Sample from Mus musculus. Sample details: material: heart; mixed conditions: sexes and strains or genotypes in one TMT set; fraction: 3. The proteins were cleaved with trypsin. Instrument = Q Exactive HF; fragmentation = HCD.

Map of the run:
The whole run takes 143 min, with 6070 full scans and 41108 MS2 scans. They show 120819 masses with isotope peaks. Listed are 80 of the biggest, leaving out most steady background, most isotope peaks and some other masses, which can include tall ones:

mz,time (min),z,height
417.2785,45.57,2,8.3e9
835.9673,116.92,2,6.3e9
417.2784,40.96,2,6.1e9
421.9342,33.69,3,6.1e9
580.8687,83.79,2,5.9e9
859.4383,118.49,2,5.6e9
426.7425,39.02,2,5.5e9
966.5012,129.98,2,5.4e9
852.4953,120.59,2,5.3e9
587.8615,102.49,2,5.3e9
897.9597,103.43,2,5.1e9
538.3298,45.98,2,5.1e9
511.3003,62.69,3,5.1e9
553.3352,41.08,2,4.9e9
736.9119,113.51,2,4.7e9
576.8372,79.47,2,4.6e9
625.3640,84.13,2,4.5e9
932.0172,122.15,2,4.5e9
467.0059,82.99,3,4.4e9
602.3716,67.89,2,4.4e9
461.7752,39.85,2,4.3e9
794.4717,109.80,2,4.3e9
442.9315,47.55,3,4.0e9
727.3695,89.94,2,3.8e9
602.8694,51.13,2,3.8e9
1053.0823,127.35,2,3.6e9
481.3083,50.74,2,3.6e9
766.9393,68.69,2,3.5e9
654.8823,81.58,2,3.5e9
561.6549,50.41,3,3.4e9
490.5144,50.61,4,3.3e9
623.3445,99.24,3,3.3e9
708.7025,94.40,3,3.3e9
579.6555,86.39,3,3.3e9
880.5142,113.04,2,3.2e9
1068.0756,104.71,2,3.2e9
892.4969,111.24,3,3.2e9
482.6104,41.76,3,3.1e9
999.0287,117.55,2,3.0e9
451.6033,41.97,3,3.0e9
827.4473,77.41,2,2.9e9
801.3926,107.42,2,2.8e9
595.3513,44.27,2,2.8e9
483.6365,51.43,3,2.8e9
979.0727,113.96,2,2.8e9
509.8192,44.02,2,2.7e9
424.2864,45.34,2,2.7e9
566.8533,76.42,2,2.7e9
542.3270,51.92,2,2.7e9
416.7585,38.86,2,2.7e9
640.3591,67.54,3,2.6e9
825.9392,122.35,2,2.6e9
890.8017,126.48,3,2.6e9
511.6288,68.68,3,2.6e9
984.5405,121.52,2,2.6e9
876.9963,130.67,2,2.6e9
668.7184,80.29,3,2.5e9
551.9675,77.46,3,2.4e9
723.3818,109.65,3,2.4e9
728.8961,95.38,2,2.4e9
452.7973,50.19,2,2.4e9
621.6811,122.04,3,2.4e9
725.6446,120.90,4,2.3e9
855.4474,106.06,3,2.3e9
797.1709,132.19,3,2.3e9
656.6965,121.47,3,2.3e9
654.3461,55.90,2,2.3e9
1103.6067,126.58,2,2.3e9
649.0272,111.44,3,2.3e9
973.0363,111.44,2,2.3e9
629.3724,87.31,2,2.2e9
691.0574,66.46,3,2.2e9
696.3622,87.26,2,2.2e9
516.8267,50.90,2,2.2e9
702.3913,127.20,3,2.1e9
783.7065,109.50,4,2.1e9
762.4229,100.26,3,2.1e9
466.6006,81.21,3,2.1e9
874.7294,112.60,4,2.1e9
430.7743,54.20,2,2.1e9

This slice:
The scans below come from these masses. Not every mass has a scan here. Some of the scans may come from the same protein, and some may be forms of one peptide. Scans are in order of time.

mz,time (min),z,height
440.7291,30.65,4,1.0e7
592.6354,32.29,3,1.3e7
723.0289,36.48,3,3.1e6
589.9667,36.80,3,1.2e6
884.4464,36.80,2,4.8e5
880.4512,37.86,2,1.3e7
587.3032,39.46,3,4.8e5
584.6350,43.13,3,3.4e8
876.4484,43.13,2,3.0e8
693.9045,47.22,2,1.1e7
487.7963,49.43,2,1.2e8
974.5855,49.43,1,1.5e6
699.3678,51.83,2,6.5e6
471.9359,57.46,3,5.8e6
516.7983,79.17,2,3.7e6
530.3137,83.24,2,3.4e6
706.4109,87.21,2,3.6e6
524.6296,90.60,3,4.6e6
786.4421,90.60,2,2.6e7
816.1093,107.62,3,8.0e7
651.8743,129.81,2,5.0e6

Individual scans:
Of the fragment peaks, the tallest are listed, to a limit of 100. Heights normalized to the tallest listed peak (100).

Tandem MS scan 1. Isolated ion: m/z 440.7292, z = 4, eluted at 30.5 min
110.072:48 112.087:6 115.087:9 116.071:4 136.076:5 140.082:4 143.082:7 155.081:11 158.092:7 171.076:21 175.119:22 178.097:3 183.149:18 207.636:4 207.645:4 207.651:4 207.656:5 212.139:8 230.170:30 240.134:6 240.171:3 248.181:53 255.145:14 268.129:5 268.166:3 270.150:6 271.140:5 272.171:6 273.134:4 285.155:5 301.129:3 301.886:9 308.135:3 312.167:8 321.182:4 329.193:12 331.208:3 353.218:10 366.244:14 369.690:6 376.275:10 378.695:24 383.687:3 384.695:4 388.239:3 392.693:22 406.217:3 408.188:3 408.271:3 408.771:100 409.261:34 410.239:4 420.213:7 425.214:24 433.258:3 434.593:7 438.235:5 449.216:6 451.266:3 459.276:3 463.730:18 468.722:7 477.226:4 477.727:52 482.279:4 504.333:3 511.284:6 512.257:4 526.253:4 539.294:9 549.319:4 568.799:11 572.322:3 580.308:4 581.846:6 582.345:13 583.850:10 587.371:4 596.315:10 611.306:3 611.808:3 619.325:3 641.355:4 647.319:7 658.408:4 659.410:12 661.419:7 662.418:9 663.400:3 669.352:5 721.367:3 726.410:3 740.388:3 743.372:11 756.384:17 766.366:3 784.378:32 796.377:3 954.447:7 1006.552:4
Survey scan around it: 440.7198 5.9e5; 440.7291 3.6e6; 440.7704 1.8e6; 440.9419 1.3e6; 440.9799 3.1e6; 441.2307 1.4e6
Assignments:
mz,ion
175.119,y1
272.171,y2
329.193,y3
539.294,y5
270.150,y5(2+)
596.315,y6
647.319,b5
784.378,b6
392.693,b6(2+)
449.216,b7(2+)
954.447,b8
477.727,b8(2+)
526.253,b9(2+)
611.306,b11(2+)
158.092,y1-NH3
255.145,y2-NH3
312.167,y3-NH3
425.214,y4-NH3
766.366,b6-H2O
383.687,b6-H2O(2+)
468.722,b8-H2O(2+)
619.325,a5
756.384,a6
268.129,P(+15.99)GP internal
268.166,GPI internal
308.135,GHP(+15.99) internal
438.235,P(+15.99)GPIG internal
110.072,immonium H
112.087,immonium R-NH3
230.170,whole tag
611.808,b11(2+)+i
Candidate: (+229.16)-DGTSGHP(+15.99)GPIGPP(+15.99)GPR
Estimated confidence: 75%
From: Collagen alpha-1(III) chain (Col3a1, P08121), if the peptide is right

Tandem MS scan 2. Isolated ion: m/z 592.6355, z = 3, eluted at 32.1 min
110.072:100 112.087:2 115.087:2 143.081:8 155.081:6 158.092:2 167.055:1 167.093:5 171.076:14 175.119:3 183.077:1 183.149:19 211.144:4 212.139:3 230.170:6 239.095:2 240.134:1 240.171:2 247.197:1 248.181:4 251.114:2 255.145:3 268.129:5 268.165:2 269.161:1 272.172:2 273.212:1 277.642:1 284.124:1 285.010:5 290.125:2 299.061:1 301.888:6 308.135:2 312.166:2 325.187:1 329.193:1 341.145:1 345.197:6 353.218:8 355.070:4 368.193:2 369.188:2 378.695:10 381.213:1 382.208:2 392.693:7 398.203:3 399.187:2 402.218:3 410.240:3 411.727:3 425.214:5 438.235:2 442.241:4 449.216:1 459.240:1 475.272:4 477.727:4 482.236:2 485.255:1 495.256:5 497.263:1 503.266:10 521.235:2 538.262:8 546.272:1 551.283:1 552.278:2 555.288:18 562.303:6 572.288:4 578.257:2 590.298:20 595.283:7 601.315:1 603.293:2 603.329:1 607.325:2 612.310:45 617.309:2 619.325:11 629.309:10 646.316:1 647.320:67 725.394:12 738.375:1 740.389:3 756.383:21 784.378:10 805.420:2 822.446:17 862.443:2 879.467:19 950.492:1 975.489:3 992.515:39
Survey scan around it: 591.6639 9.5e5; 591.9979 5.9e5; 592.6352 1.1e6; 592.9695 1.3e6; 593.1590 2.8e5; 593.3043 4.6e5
Assignments:
mz,ion
175.119,y1
272.172,y2
329.193,y3
442.241,y4
555.288,y5
612.310,y6
725.394,y7
822.446,y8
411.727,y8(2+)
879.467,y9
992.515,y10
345.197,b1
402.218,b2
503.266,b3
590.298,b4
647.320,b5
784.378,b6
392.693,b6(2+)
449.216,b7(2+)
477.727,b8(2+)
158.092,y1-NH3
255.145,y2-NH3
312.166,y3-NH3
425.214,y4-NH3
538.262,y5-NH3
595.283,y6-NH3
805.420,y8-NH3
862.443,y9-NH3
975.489,y10-NH3
485.255,b3-H2O
572.288,b4-H2O
629.309,b5-H2O
475.272,a3
562.303,a4
619.325,a5
756.383,a6
143.081,P(+15.99)G-CO internal
155.081,GP internal
171.076,P(+15.99)G internal
183.149,PI-CO internal
211.144,PI internal
251.114,HP(+15.99) internal
268.129,P(+15.99)GP internal
268.165,GPI internal
284.124,GP(+15.99)P(+15.99) internal
308.135,GHP(+15.99) internal
325.187,GPIG internal
341.145,GP(+15.99)P(+15.99)G internal
381.213,P(+15.99)GPI internal
438.235,P(+15.99)GPIG internal
551.283,P(+15.99)GPIGP(+15.99) internal
110.072,immonium H
112.087,immonium R-NH3
230.170,whole tag
Candidate: (+229.16)-DGTSGHP(+15.99)GPIGP(+15.99)P(+15.99)GPR
Estimated confidence: 90%
From: Collagen alpha-1(III) chain (Col3a1, P08121)

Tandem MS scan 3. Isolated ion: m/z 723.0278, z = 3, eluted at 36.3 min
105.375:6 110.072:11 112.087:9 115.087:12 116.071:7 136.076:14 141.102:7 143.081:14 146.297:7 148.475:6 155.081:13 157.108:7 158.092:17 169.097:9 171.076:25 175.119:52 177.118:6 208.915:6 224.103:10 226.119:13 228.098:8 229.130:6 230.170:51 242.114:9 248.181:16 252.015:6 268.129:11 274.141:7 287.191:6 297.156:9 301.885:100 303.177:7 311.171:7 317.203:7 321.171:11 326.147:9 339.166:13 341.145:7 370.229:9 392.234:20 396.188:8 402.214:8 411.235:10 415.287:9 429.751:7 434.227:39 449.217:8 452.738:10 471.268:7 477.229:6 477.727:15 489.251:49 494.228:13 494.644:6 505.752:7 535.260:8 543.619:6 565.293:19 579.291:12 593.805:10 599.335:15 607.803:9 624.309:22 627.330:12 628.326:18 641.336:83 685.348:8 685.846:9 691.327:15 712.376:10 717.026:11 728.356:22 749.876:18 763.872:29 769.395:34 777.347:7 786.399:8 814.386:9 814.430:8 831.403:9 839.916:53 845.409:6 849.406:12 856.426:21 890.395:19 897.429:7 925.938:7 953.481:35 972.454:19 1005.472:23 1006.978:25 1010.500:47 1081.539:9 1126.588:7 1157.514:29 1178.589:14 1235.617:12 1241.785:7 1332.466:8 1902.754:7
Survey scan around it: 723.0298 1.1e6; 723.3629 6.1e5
Assignments:
mz,ion
175.119,y1
303.177,y3
471.268,y5
641.336,y7
321.171,y7(2+)
712.376,y8
769.395,y9
856.426,y10
953.481,y11
1010.500,y12
505.752,y12(2+)
1081.539,y13
1178.589,y14
1235.617,y15
839.916,y19(2+)
925.938,y21(2+)
317.203,b1
489.251,b3
579.291,b10(2+)
607.803,b11(2+)
728.356,b14(2+)
763.872,b15(2+)
897.429,b18(2+)
157.108,y1-H2O
158.092,y1-NH3
229.130,y2-NH3
624.309,y7-NH3
628.326,b4-NH3
685.348,b5-NH3
814.386,b6-NH3
972.454,b8-NH3
535.260,b9-NH3(2+)
691.327,b13-NH3(2+)
717.026,precursor-H2O(3+)
141.102,PA-CO internal
143.081,P(+15.99)G-CO internal
155.081,GP internal
169.097,PA internal
171.076,P(+15.99)G internal
224.103,GPS-H2O internal
226.119,GPA internal
242.114,GPS internal
268.129,P(+15.99)GP internal
297.156,PAGA internal
339.166,AP(+15.99)GP internal
396.188,P(+15.99)GPAG internal
112.087,immonium R-NH3
230.170,whole tag
Candidate: (+229.16)-SGDRGETGPAGPSGAP(+15.99)GPAGAR
Estimated confidence: 75%
From: Collagen alpha-1(III) chain (Col3a1, P08121), if the peptide is right

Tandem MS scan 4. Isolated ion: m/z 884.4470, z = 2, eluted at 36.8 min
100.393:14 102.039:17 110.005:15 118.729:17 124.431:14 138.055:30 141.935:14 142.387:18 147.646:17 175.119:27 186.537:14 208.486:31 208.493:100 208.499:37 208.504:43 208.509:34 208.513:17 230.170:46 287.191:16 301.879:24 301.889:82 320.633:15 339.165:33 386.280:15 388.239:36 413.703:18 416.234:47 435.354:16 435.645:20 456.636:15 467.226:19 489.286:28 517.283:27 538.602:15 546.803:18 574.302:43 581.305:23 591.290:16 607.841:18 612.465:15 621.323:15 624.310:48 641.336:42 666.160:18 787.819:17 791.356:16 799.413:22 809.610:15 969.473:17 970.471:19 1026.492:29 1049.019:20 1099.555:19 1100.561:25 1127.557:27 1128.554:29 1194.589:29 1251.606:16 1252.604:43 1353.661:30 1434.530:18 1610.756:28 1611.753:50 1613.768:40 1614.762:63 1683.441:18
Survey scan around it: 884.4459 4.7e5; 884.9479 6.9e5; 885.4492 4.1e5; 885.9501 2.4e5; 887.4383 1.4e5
Assignments:
mz,ion
175.119,y1
641.336,y7
969.473,y11
1026.492,y12
1194.589,y14
1251.606,y15
287.191,b1
416.234,b2
517.283,b3
574.302,b4
799.413,b7
1127.557,b11
624.310,y7-NH3
388.239,a2
489.286,a3
1099.555,a11
339.165,PAGP(+15.99) internal
467.226,P(+15.99)GPAGA internal
230.170,whole tag
970.471,y11+i
1100.561,a11+i
1128.554,b11+i
Candidate: (+229.16)-GETGPAGP(+15.99)SGAP(+15.99)GPAGAR
Estimated confidence: 35%
From: Collagen alpha-1(III) chain (Col3a1, P08121), if the peptide is right

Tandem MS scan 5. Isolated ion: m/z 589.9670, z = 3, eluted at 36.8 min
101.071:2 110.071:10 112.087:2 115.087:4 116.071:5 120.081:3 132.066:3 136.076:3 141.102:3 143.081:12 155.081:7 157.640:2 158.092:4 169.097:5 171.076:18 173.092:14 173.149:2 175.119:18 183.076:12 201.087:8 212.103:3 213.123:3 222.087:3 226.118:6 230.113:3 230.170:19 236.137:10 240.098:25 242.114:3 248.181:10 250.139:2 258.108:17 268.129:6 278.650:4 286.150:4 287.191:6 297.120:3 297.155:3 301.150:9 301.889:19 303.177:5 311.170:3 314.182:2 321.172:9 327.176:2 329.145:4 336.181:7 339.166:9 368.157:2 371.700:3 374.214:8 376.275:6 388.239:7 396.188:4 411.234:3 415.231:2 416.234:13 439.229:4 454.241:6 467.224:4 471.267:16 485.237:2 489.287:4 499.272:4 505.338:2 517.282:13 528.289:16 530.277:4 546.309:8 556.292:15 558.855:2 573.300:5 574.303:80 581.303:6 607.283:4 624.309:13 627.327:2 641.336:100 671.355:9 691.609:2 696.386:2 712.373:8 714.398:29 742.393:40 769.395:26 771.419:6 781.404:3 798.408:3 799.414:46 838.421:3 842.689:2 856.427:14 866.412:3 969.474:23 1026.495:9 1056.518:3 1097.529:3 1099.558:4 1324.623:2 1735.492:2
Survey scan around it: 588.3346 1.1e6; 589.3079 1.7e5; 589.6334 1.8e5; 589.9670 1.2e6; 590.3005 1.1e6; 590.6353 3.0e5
Assignments:
mz,ion
175.119,y1
303.177,y3
374.214,y4
471.267,y5
236.137,y5(2+)
528.289,y6
641.336,y7
321.172,y7(2+)
712.373,y8
769.395,y9
856.427,y10
969.474,y11
485.237,y11(2+)
1026.495,y12
1097.529,y13
287.191,b1
416.234,b2
517.282,b3
574.303,b4
671.355,b5
742.393,b6
799.414,b7
1056.518,b10
158.092,y1-NH3
286.150,y3-NH3
454.241,y5-NH3
624.309,y7-NH3
838.421,y10-H2O
499.272,b3-H2O
556.292,b4-H2O
781.404,b7-H2O
388.239,a2
489.287,a3
546.309,a4
714.398,a6
771.419,a7
141.102,PA-CO internal
143.081,GP(+15.99)-CO internal
155.081,GP internal
169.097,PA internal
171.076,GP(+15.99) internal
173.092,P(+15.99)S-CO internal
183.076,P(+15.99)S-H2O internal
201.087,P(+15.99)S internal
226.118,GPA internal
240.098,GP(+15.99)S-H2O internal
242.114,AGP(+15.99) internal
258.108,GP(+15.99)S internal
268.129,P(+15.99)GP internal
297.155,PAGA internal
329.145,AGP(+15.99)S internal
339.166,PAGP(+15.99) internal
396.188,P(+15.99)GPAG internal
467.224,P(+15.99)GPAGA internal
112.087,immonium R-NH3
230.170,whole tag
Candidate: (+229.16)-GETGPAGP(+15.99)SGAP(+15.99)GPAGAR
Estimated confidence: 90%
From: Collagen alpha-1(III) chain (Col3a1, P08121)

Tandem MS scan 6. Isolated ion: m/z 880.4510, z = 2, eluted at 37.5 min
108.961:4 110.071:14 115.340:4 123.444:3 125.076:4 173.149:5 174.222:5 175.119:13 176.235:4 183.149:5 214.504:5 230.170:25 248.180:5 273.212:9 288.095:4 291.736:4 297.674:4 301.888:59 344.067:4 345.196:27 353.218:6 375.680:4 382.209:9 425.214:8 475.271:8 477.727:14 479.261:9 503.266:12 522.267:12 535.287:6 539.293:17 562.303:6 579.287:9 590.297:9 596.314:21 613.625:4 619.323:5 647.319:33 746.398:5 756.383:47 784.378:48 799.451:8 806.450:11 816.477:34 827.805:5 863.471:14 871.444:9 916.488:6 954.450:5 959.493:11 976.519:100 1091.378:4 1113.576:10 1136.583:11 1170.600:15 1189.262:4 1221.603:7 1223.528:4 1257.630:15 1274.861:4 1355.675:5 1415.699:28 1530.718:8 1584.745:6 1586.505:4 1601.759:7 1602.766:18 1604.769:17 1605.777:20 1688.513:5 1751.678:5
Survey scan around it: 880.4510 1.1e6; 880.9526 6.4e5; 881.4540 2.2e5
Compared with scan 2, the neutral mass is about 16.00 Da lighter. The peaks in common include scan 2's b1, b3, b4, b5, b6, b8(2+) and y1. Shifted by that mass: that scan's y5 to 539.293, y6 to 596.314, y8 to 806.450, y9 to 863.471, y10 to 976.519.
Assignments:
mz,ion
175.119,y1
539.293,y5
596.314,y6
806.450,y8
863.471,y9
976.519,y10
1113.576,y11
1170.600,y12
1257.630,y13
1415.699,y15
345.196,b1
503.266,b3
590.297,b4
647.319,b5
784.378,b6
954.450,b8
477.727,b8(2+)
1221.603,b11
425.214,y4-NH3
522.267,y5-NH3
579.287,y6-NH3
959.493,y10-NH3
475.271,a3
562.303,a4
619.323,a5
756.383,a6
871.444,precursor-H2O(2+)
535.287,P(+15.99)GPIGP internal
110.071,immonium H
230.170,whole tag
Candidate: (+229.16)-DGTSGHP(+15.99)GPIGPP(+15.99)GPR
Estimated confidence: 70%
From: Collagen alpha-1(III) chain (Col3a1, P08121), if the peptide is right

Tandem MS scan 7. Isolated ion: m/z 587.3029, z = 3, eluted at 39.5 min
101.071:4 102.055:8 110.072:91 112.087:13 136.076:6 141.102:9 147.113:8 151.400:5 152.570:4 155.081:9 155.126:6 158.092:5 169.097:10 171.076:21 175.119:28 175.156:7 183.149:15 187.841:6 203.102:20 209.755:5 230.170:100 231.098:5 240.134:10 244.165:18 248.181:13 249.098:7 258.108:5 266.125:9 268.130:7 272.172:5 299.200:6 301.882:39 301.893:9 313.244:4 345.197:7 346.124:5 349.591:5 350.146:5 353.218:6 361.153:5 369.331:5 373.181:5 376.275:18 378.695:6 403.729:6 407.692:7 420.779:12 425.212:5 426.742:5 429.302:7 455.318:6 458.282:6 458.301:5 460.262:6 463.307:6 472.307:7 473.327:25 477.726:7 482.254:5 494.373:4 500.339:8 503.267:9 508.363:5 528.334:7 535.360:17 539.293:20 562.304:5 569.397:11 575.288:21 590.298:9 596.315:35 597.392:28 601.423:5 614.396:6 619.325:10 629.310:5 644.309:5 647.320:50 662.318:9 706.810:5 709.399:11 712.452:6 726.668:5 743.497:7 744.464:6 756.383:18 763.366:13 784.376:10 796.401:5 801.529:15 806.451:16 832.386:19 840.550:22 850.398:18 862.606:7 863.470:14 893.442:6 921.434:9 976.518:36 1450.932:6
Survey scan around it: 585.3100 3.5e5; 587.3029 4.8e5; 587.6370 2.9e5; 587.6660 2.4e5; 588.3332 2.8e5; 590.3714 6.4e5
Compared with scan 2, the neutral mass is about 16.00 Da lighter. The peaks in common include that scan's b1, b3, b4, b5, b6, b8(2+), y1 and y2. Moved by the same mass, divided by the ion's charge: scan 2's y5 to 539.293, y6 to 596.315, y7 to 709.399, y8 to 806.451, y8(2+) to 403.729.
Assignments:
mz,ion
175.119,y1
272.172,y2
539.293,y5
596.315,y6
709.399,y7
806.451,y8
403.729,y8(2+)
863.470,y9
976.518,y10
345.197,b1
503.267,b3
590.298,b4
647.320,b5
784.376,b6
477.726,b8(2+)
158.092,y1-NH3
425.212,y4-NH3
562.304,a4
619.325,a5
756.383,a6
268.130,P(+15.99)GP internal
110.072,immonium H
112.087,immonium R-NH3
230.170,whole tag
Candidate: (+229.16)-DGTSGHP(+15.99)GPIGPP(+15.99)GPR
Estimated confidence: 75%
From: Collagen alpha-1(III) chain (Col3a1, P08121), if the peptide is right

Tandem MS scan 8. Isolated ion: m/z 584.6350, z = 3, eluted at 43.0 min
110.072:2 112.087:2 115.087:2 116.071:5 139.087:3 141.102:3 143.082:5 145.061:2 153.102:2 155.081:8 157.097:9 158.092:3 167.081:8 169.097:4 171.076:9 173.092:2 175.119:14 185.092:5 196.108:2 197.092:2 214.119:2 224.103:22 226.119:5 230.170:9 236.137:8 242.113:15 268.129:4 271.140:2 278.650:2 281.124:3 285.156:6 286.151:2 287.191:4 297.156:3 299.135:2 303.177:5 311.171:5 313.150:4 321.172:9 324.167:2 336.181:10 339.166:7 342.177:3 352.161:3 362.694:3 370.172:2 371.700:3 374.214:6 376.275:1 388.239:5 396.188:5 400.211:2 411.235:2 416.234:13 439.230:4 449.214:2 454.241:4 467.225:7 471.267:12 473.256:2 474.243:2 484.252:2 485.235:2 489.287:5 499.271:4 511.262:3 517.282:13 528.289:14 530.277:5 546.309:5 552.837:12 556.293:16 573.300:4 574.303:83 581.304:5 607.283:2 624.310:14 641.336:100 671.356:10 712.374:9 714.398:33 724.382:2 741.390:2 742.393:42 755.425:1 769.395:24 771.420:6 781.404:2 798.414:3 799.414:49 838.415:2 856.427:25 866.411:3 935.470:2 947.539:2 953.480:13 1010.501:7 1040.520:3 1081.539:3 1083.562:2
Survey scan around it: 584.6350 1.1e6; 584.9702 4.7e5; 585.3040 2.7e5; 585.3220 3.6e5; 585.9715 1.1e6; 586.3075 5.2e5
Compared with scan 5, the neutral mass is about 16.00 Da lighter. Shared peaks include scan 5's y5, y5(2+), y6, y7, y7(2+), y8, y9 and y10. Moved by the same mass: that scan's b10 to 1040.520, y11 to 953.480, y12 to 1010.501, y13 to 1081.539.
Assignments:
mz,ion
175.119,y1
303.177,y3
374.214,y4
471.267,y5
236.137,y5(2+)
528.289,y6
641.336,y7
321.172,y7(2+)
712.374,y8
769.395,y9
856.427,y10
953.480,y11
1010.501,y12
1081.539,y13
287.191,b1
416.234,b2
517.282,b3
574.303,b4
671.356,b5
742.393,b6
799.414,b7
1040.520,b10
158.092,y1-NH3
286.151,y3-NH3
454.241,y5-NH3
511.262,y6-NH3
624.310,y7-NH3
838.415,y10-H2O
935.470,y11-H2O
499.271,b3-H2O
556.293,b4-H2O
724.382,b6-H2O
781.404,b7-H2O
388.239,a2
489.287,a3
546.309,a4
714.398,a6
771.420,a7
141.102,PA-CO internal
143.082,P(+15.99)G-CO internal
145.061,SG internal
155.081,GP internal
157.097,PS-CO internal
167.081,PS-H2O internal
169.097,PA internal
171.076,P(+15.99)G internal
185.092,PS internal
224.103,GPS-H2O internal
226.119,GPA internal
242.113,GPS internal
268.129,P(+15.99)GP internal
297.156,PAGA internal
299.135,GPSG internal
313.150,AGPS internal
339.166,AP(+15.99)GP internal
396.188,P(+15.99)GPAG internal
467.225,PAGPSG internal
112.087,immonium R-NH3
230.170,whole tag
Candidate: (+229.16)-GETGPAGPSGAP(+15.99)GPAGAR
Estimated confidence: 90%
From: Collagen alpha-1(III) chain (Col3a1, P08121)

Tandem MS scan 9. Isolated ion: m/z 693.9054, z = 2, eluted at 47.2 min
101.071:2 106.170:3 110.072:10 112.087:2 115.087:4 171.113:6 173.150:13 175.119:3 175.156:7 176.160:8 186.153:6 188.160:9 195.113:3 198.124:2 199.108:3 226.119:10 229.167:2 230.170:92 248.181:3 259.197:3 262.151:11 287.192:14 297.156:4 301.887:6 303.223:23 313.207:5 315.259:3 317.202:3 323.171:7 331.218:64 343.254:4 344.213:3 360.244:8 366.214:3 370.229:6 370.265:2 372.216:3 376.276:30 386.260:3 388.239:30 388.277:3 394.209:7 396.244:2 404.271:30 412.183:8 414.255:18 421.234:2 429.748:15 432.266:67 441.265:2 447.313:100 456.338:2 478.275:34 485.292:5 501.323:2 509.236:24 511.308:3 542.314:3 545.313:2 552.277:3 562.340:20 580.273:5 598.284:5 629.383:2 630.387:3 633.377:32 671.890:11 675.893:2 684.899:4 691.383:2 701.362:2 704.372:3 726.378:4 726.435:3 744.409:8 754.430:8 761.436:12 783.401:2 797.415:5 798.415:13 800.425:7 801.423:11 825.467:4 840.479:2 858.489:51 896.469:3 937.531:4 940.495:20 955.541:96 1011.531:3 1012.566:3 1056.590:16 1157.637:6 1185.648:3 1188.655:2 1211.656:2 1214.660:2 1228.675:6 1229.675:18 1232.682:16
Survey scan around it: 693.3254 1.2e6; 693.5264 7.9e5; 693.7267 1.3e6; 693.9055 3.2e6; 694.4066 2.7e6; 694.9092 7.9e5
Assignments:
mz,ion
376.276,y1
447.313,y2
562.340,y3
633.377,y4
761.436,y5
858.489,y6
429.748,y6(2+)
955.541,y7
478.275,y7(2+)
1056.590,y8
331.218,b1
432.266,b2
754.430,b5
825.467,b6
940.495,b7
1011.531,b8
545.313,y3-NH3
744.409,y5-NH3
372.216,y5-H2O(2+)
840.479,y6-H2O
421.234,y6-NH3(2+)
937.531,y7-H2O
414.255,b2-H2O
511.308,b3-H2O
303.223,a1
404.271,a2
501.323,a3
726.435,a5
684.899,precursor-H2O(2+)
171.113,TP-CO internal
195.113,PP internal
198.124,PQ-CO internal
199.108,TP internal
226.119,PQ internal
297.156,PQA internal
323.171,PPQ internal
394.209,PPQA internal
412.183,PQAD internal
509.236,PPQAD internal
580.273,PPQADA internal
101.071,immonium Q
230.170,whole tag
Candidate: (+229.16)-TTPPQADAK(+229.16)
Estimated confidence: 99%
From: Acyl-CoA dehydrogenase family member 11 (Acad11, Q80XL6)

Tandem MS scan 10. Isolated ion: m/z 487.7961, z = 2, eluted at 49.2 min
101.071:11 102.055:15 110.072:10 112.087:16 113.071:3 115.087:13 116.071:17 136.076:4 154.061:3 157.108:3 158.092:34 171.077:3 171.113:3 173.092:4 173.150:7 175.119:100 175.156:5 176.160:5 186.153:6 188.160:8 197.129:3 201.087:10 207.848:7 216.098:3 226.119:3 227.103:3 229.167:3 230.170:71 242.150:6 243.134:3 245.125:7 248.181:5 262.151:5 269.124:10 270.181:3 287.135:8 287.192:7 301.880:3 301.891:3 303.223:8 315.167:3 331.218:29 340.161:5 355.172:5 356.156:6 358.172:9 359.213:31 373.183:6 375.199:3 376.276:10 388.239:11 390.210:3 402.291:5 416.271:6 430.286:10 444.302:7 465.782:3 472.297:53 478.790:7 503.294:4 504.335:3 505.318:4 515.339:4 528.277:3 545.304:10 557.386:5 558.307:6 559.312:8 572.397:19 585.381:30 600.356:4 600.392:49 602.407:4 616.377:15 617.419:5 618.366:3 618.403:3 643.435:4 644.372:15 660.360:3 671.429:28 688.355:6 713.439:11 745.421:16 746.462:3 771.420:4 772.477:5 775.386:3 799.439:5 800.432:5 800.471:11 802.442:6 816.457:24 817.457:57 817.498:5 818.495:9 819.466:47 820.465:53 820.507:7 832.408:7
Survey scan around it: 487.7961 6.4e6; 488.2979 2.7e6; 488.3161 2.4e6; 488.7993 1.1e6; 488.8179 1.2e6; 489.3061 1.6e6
Assignments:
mz,ion
175.119,y1
375.199,y3
545.304,y5
644.372,y6
331.218,b1
430.286,b2
600.392,b4
671.429,b5
800.471,b6
157.108,y1-H2O
158.092,y1-NH3
287.135,y2-NH3
358.172,y3-NH3
528.277,y5-NH3
303.223,a1
402.291,a2
572.397,a4
643.435,a5
772.477,a6
478.790,precursor-H2O(2+)
242.150,GLA internal
270.181,VGL internal
102.055,immonium E
112.087,immonium R-NH3
230.170,whole tag
Candidate: (+229.16)-TVGLAER
Estimated confidence: 85%
From: Acyl-CoA dehydrogenase family member 11 (Acad11, Q80XL6)

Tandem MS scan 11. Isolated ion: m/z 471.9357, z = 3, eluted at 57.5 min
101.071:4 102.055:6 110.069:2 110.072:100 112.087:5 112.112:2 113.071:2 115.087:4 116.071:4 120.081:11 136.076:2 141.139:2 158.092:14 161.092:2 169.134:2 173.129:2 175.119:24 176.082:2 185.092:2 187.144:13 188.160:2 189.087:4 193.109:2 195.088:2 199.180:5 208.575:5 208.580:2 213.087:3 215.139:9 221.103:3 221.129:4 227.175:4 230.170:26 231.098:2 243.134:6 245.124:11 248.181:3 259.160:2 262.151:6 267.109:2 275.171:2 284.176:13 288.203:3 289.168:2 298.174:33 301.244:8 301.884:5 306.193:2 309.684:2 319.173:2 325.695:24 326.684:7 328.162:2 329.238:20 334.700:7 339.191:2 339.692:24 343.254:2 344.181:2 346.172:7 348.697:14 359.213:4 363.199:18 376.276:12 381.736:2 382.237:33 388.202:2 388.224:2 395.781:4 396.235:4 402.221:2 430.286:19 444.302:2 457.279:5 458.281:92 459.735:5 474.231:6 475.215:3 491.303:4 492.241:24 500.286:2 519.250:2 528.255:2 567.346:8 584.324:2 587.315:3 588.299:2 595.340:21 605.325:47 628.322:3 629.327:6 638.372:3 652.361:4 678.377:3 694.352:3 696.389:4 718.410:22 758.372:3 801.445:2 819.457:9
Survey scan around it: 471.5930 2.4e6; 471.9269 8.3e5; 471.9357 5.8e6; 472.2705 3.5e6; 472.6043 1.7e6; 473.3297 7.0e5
Assignments:
mz,ion
175.119,y1
262.151,y2
363.199,y3
492.241,y4
605.325,y5
718.410,y6
819.457,y7
329.238,b1
458.281,b2
595.340,b3
298.174,b3(2+)
696.389,b4
348.697,b4(2+)
158.092,y1-NH3
245.124,y2-NH3
346.172,y3-NH3
474.231,y4-H2O
475.215,y4-NH3
587.315,y5-H2O
588.299,y5-NH3
801.445,y7-H2O
289.168,b3-H2O(2+)
678.377,b4-H2O
339.692,b4-H2O(2+)
396.235,b5-H2O(2+)
301.244,a1
430.286,a2
567.346,a3
161.092,TS-CO internal
187.144,TL-CO internal
189.087,TS internal
199.180,LL-CO internal
213.087,ET-H2O internal
215.139,TL internal
227.175,LL internal
231.098,ET internal
243.134,LE internal
267.109,EH internal
344.181,LET internal
102.055,immonium E
110.072,immonium H
112.087,immonium R-NH3
230.170,whole tag
Candidate: (+229.16)-VEHTLLETSR
Estimated confidence: 99%
From: KN motif and ankyrin repeat domain-containing protein 3 (Kank3, Q9Z1P7)

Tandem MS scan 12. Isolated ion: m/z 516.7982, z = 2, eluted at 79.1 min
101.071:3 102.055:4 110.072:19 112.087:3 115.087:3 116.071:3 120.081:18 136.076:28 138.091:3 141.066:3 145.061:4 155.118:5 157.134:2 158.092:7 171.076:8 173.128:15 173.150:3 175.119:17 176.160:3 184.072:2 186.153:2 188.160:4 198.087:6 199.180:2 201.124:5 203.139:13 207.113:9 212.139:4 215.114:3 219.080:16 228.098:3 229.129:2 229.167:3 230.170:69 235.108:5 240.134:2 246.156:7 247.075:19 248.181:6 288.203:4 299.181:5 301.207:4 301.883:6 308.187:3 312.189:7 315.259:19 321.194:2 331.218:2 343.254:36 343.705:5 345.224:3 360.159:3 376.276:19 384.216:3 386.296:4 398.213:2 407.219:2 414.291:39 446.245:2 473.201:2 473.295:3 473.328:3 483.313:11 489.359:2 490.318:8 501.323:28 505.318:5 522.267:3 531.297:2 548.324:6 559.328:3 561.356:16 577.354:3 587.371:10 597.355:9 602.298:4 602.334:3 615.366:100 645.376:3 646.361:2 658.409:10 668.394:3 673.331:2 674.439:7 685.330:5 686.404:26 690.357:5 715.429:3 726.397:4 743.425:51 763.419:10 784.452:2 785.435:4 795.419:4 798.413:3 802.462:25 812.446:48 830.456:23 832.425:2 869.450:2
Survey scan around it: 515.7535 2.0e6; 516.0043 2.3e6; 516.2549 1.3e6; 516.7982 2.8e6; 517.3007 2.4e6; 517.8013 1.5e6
Assignments:
mz,ion
203.139,y2
343.254,b1
414.291,b2
501.323,b3
615.366,b4
686.404,b5
743.425,b6
830.456,b7
483.313,b3-H2O
597.355,b4-H2O
668.394,b5-H2O
726.397,b6-NH3
812.446,b7-H2O
315.259,a1
386.296,a2
473.328,a3
587.371,a4
658.409,a5
715.429,a6
802.462,a7
145.061,GS internal
173.128,SI-CO internal
201.124,SI internal
230.170,whole tag
Candidate: (+229.16)-IASNAGSIA
Estimated confidence: 90%
From: Large ribosomal subunit protein uL14 (Rpl23, P62830)

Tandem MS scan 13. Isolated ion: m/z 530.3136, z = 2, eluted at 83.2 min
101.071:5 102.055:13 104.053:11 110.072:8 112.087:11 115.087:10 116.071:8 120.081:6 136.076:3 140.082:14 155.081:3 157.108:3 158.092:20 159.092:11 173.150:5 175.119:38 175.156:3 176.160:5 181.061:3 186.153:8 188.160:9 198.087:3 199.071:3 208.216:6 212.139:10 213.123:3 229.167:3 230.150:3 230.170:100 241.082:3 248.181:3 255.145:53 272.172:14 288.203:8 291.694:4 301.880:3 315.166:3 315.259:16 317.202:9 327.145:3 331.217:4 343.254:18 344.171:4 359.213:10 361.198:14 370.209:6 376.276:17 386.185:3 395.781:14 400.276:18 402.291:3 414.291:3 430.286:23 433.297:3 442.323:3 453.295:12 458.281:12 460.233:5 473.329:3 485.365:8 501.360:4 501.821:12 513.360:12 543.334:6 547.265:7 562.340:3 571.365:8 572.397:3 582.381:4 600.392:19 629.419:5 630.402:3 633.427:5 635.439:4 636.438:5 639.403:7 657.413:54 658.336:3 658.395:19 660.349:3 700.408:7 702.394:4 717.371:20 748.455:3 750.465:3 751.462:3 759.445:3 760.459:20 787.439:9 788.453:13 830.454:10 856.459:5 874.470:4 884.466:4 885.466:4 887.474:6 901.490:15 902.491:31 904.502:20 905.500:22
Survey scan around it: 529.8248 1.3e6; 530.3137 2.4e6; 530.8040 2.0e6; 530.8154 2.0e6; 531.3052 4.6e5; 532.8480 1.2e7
Assignments:
mz,ion
175.119,y1
272.172,y2
460.233,y4
547.265,y5
660.349,y6
717.371,y7
343.254,b1
400.276,b2
513.360,b3
600.392,b4
657.413,b5
788.453,b6
157.108,y1-H2O
158.092,y1-NH3
255.145,y2-NH3
386.185,y3-NH3
582.381,b4-H2O
639.403,b5-H2O
315.259,a1
485.365,a3
572.397,a4
629.419,a5
760.459,a6
315.166,GLSG internal
104.053,immonium M
112.087,immonium R-NH3
230.170,whole tag
Candidate: (+229.16)-LGLSGMPR
Estimated confidence: 99%
From: Cytochrome c oxidase subunit 1 (Mtco1, P00397)

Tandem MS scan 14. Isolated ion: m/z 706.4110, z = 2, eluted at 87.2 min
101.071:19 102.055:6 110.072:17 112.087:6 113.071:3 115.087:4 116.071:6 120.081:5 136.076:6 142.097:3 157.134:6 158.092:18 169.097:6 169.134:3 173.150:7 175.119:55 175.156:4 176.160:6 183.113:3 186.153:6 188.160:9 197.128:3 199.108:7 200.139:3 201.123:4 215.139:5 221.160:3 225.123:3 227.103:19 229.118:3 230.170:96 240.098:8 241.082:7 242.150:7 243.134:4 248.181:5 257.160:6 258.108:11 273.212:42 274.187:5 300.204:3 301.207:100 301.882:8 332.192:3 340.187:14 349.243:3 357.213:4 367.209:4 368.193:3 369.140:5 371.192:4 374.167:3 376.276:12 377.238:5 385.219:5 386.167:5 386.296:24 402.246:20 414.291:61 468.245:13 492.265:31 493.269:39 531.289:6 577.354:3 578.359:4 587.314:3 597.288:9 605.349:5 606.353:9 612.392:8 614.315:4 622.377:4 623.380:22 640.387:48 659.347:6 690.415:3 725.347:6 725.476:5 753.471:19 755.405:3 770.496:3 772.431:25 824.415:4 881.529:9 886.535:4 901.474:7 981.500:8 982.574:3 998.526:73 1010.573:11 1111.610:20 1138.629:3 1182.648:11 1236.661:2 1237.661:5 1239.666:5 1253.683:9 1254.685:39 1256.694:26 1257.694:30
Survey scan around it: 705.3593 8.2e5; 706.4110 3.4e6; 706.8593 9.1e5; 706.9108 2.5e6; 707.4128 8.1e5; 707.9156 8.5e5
Assignments:
mz,ion
175.119,y1
274.187,y2
402.246,y3
531.289,y4
659.347,y5
772.431,y6
901.474,y7
998.526,y8
1111.610,y9
301.207,b1
414.291,b2
640.387,b4
753.471,b5
881.529,b6
1010.573,b7
1138.629,b8
158.092,y1-NH3
257.160,y2-NH3
385.219,y3-NH3
755.405,y6-NH3
981.500,y8-NH3
622.377,b4-H2O
273.212,a1
386.296,a2
612.392,a4
725.476,a5
982.574,a7
199.108,PE-CO internal
215.139,EL-CO internal
225.123,EL-H2O internal
227.103,PE internal
240.098,QE-H2O internal
242.150,LQ internal
243.134,EL internal
258.108,QE internal
340.187,LPE internal
371.192,ELQ internal
386.167,QEQ internal
468.245,PELQ internal
597.288,PELQE internal
725.347,PELQEQ internal
101.071,immonium Q
102.055,immonium E
112.087,immonium R-NH3
230.170,whole tag
Candidate: (+229.16)-ALPELQEQVR
Estimated confidence: 99%
From: KN motif and ankyrin repeat domain-containing protein 3 (Kank3, Q9Z1P7)

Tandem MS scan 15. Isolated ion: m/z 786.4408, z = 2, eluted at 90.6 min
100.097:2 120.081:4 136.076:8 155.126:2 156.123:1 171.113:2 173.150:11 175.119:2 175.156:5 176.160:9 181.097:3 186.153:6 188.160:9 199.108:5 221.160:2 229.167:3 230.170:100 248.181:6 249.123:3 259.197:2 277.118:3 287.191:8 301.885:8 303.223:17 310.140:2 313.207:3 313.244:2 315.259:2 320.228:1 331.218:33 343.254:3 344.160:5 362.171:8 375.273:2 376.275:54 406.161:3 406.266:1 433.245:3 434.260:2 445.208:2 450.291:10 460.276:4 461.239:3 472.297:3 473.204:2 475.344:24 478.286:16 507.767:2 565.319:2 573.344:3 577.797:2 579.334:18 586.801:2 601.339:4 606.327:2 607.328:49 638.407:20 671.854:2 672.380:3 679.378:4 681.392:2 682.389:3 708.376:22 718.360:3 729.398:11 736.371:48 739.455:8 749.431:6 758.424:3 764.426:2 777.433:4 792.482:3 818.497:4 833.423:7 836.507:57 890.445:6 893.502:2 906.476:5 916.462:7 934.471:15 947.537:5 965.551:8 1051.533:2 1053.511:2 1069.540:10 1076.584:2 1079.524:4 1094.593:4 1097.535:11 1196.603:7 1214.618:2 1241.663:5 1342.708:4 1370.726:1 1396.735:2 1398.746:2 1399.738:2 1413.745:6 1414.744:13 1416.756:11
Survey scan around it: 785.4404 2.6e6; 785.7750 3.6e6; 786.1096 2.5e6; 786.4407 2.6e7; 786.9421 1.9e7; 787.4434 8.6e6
Assignments:
mz,ion
376.275,y1
475.344,y2
638.407,y3
739.455,y4
836.507,y5
965.551,y6
1094.593,y7
1241.663,y8
331.218,b1
478.286,b2
607.328,b3
736.371,b4
833.423,b5
934.471,b6
1097.535,b7
1196.603,b8
818.497,y5-H2O
947.537,y6-H2O
1076.584,y7-H2O
460.276,b2-H2O
718.360,b4-H2O
916.462,b6-H2O
1079.524,b7-H2O
303.223,a1
450.291,a2
579.334,a3
708.376,a4
906.476,a6
1069.540,a7
777.433,precursor-H2O(2+)
171.113,PT-CO internal
181.097,PT-H2O internal
199.108,PT internal
249.123,FE-CO internal
277.118,FE internal
344.160,PTY-H2O internal
362.171,PTY internal
406.161,FEE internal
461.239,PTYV internal
120.081,immonium F
136.076,immonium Y
230.170,whole tag
Candidate: (+229.16)-TFEEPTYVK(+229.16)
Estimated confidence: 99%
From: Cytochrome c oxidase subunit 1 (Mtco1, P00397)

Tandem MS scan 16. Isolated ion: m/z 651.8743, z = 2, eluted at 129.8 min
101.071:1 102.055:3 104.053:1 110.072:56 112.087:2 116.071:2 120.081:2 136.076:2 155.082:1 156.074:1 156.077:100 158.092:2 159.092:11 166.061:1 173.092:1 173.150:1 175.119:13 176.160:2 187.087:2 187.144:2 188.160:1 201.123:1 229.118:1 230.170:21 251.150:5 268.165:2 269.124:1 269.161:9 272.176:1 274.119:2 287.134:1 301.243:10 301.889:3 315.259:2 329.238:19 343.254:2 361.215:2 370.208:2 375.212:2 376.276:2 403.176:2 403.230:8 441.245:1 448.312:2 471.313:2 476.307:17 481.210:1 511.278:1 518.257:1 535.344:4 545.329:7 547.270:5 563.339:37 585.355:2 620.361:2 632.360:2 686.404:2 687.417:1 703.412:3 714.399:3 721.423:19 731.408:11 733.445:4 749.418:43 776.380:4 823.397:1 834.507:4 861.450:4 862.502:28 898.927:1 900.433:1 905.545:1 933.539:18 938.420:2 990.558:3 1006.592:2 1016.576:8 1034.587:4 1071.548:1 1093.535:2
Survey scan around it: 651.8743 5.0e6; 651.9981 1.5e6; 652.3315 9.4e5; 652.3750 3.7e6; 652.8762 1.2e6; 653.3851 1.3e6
Assignments:
mz,ion
156.077,y1
269.161,y2
370.208,y3
441.245,y4
329.238,b1
476.307,b2
563.339,b3
749.418,b4
862.502,b5
933.539,b6
1034.587,b7
251.150,y2-H2O
545.329,b3-H2O
731.408,b4-H2O
1016.576,b7-H2O
301.243,a1
448.312,a2
535.344,a3
721.423,a4
834.507,a5
905.545,a6
1006.592,a7
155.082,AT-H2O internal
173.092,AT internal
274.119,SW internal
110.072,immonium H
120.081,immonium F
159.092,immonium W
230.170,whole tag
Candidate: (+229.16)-VFSWLATLH
Estimated confidence: 99%
From: Cytochrome c oxidase subunit 1 (Mtco1, P00397)

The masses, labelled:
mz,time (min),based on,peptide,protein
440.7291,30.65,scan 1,(+229.16)-DGTSGHP(+15.99)GPIGPP(+15.99)GPR (uncertain),"Col3a1, if the peptide is right"
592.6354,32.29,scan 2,(+229.16)-DGTSGHP(+15.99)GPIGP(+15.99)P(+15.99)GPR,Col3a1
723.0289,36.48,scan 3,(+229.16)-SGDRGETGPAGPSGAP(+15.99)GPAGAR (uncertain),"Col3a1, if the peptide is right"
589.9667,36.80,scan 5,(+229.16)-GETGPAGP(+15.99)SGAP(+15.99)GPAGAR,Col3a1
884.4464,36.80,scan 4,(+229.16)-GETGPAGP(+15.99)SGAP(+15.99)GPAGAR (only a guess),"Col3a1, if the peptide is right"
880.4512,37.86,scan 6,(+229.16)-DGTSGHP(+15.99)GPIGPP(+15.99)GPR (uncertain),"Col3a1, if the peptide is right"
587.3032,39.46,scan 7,(+229.16)-DGTSGHP(+15.99)GPIGPP(+15.99)GPR (uncertain),"Col3a1, if the peptide is right"
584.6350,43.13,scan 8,(+229.16)-GETGPAGPSGAP(+15.99)GPAGAR,Col3a1
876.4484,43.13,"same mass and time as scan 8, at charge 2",(+229.16)-GETGPAGPSGAP(+15.99)GPAGAR,Col3a1
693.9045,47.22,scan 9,(+229.16)-TTPPQADAK(+229.16),Acad11
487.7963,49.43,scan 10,(+229.16)-TVGLAER,Acad11
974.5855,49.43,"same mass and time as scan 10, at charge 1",(+229.16)-TVGLAER,Acad11
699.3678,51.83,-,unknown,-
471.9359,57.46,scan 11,(+229.16)-VEHTLLETSR,Kank3
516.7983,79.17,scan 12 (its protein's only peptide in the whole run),(+229.16)-IASNAGSIA,Rpl23 (rests on one peptide)
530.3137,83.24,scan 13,(+229.16)-LGLSGMPR,Mtco1
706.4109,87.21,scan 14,(+229.16)-ALPELQEQVR,Kank3
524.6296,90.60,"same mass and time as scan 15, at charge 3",(+229.16)-TFEEPTYVK(+229.16),Mtco1
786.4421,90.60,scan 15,(+229.16)-TFEEPTYVK(+229.16),Mtco1
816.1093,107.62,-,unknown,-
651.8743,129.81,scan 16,(+229.16)-VFSWLATLH,Mtco1

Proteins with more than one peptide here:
- Scans 2, 5 and 8: 2 peptides of Collagen alpha-1(III) chain (Col3a1, P08121). These scans cover residues 1064-1081 and 1150-1165 of its 1464 residues. Scans 1, 3, 4, 6 and 7 may belong here too.
- Scans 9 and 10: 2 peptides of Acyl-CoA dehydrogenase family member 11 (Acad11, Q80XL6). These scans cover residues 360-368 and 638-644 of its 779 residues.
- Scans 11 and 14: 2 peptides of KN motif and ankyrin repeat domain-containing protein 3 (Kank3, Q9Z1P7). These scans cover residues 129-138 and 205-214 of its 791 residues.
- Scans 13, 15 and 16: 3 peptides of Cytochrome c oxidase subunit 1 (Mtco1, P00397). These scans cover residues 320-328, 431-438 and 504-512 of its 514 residues.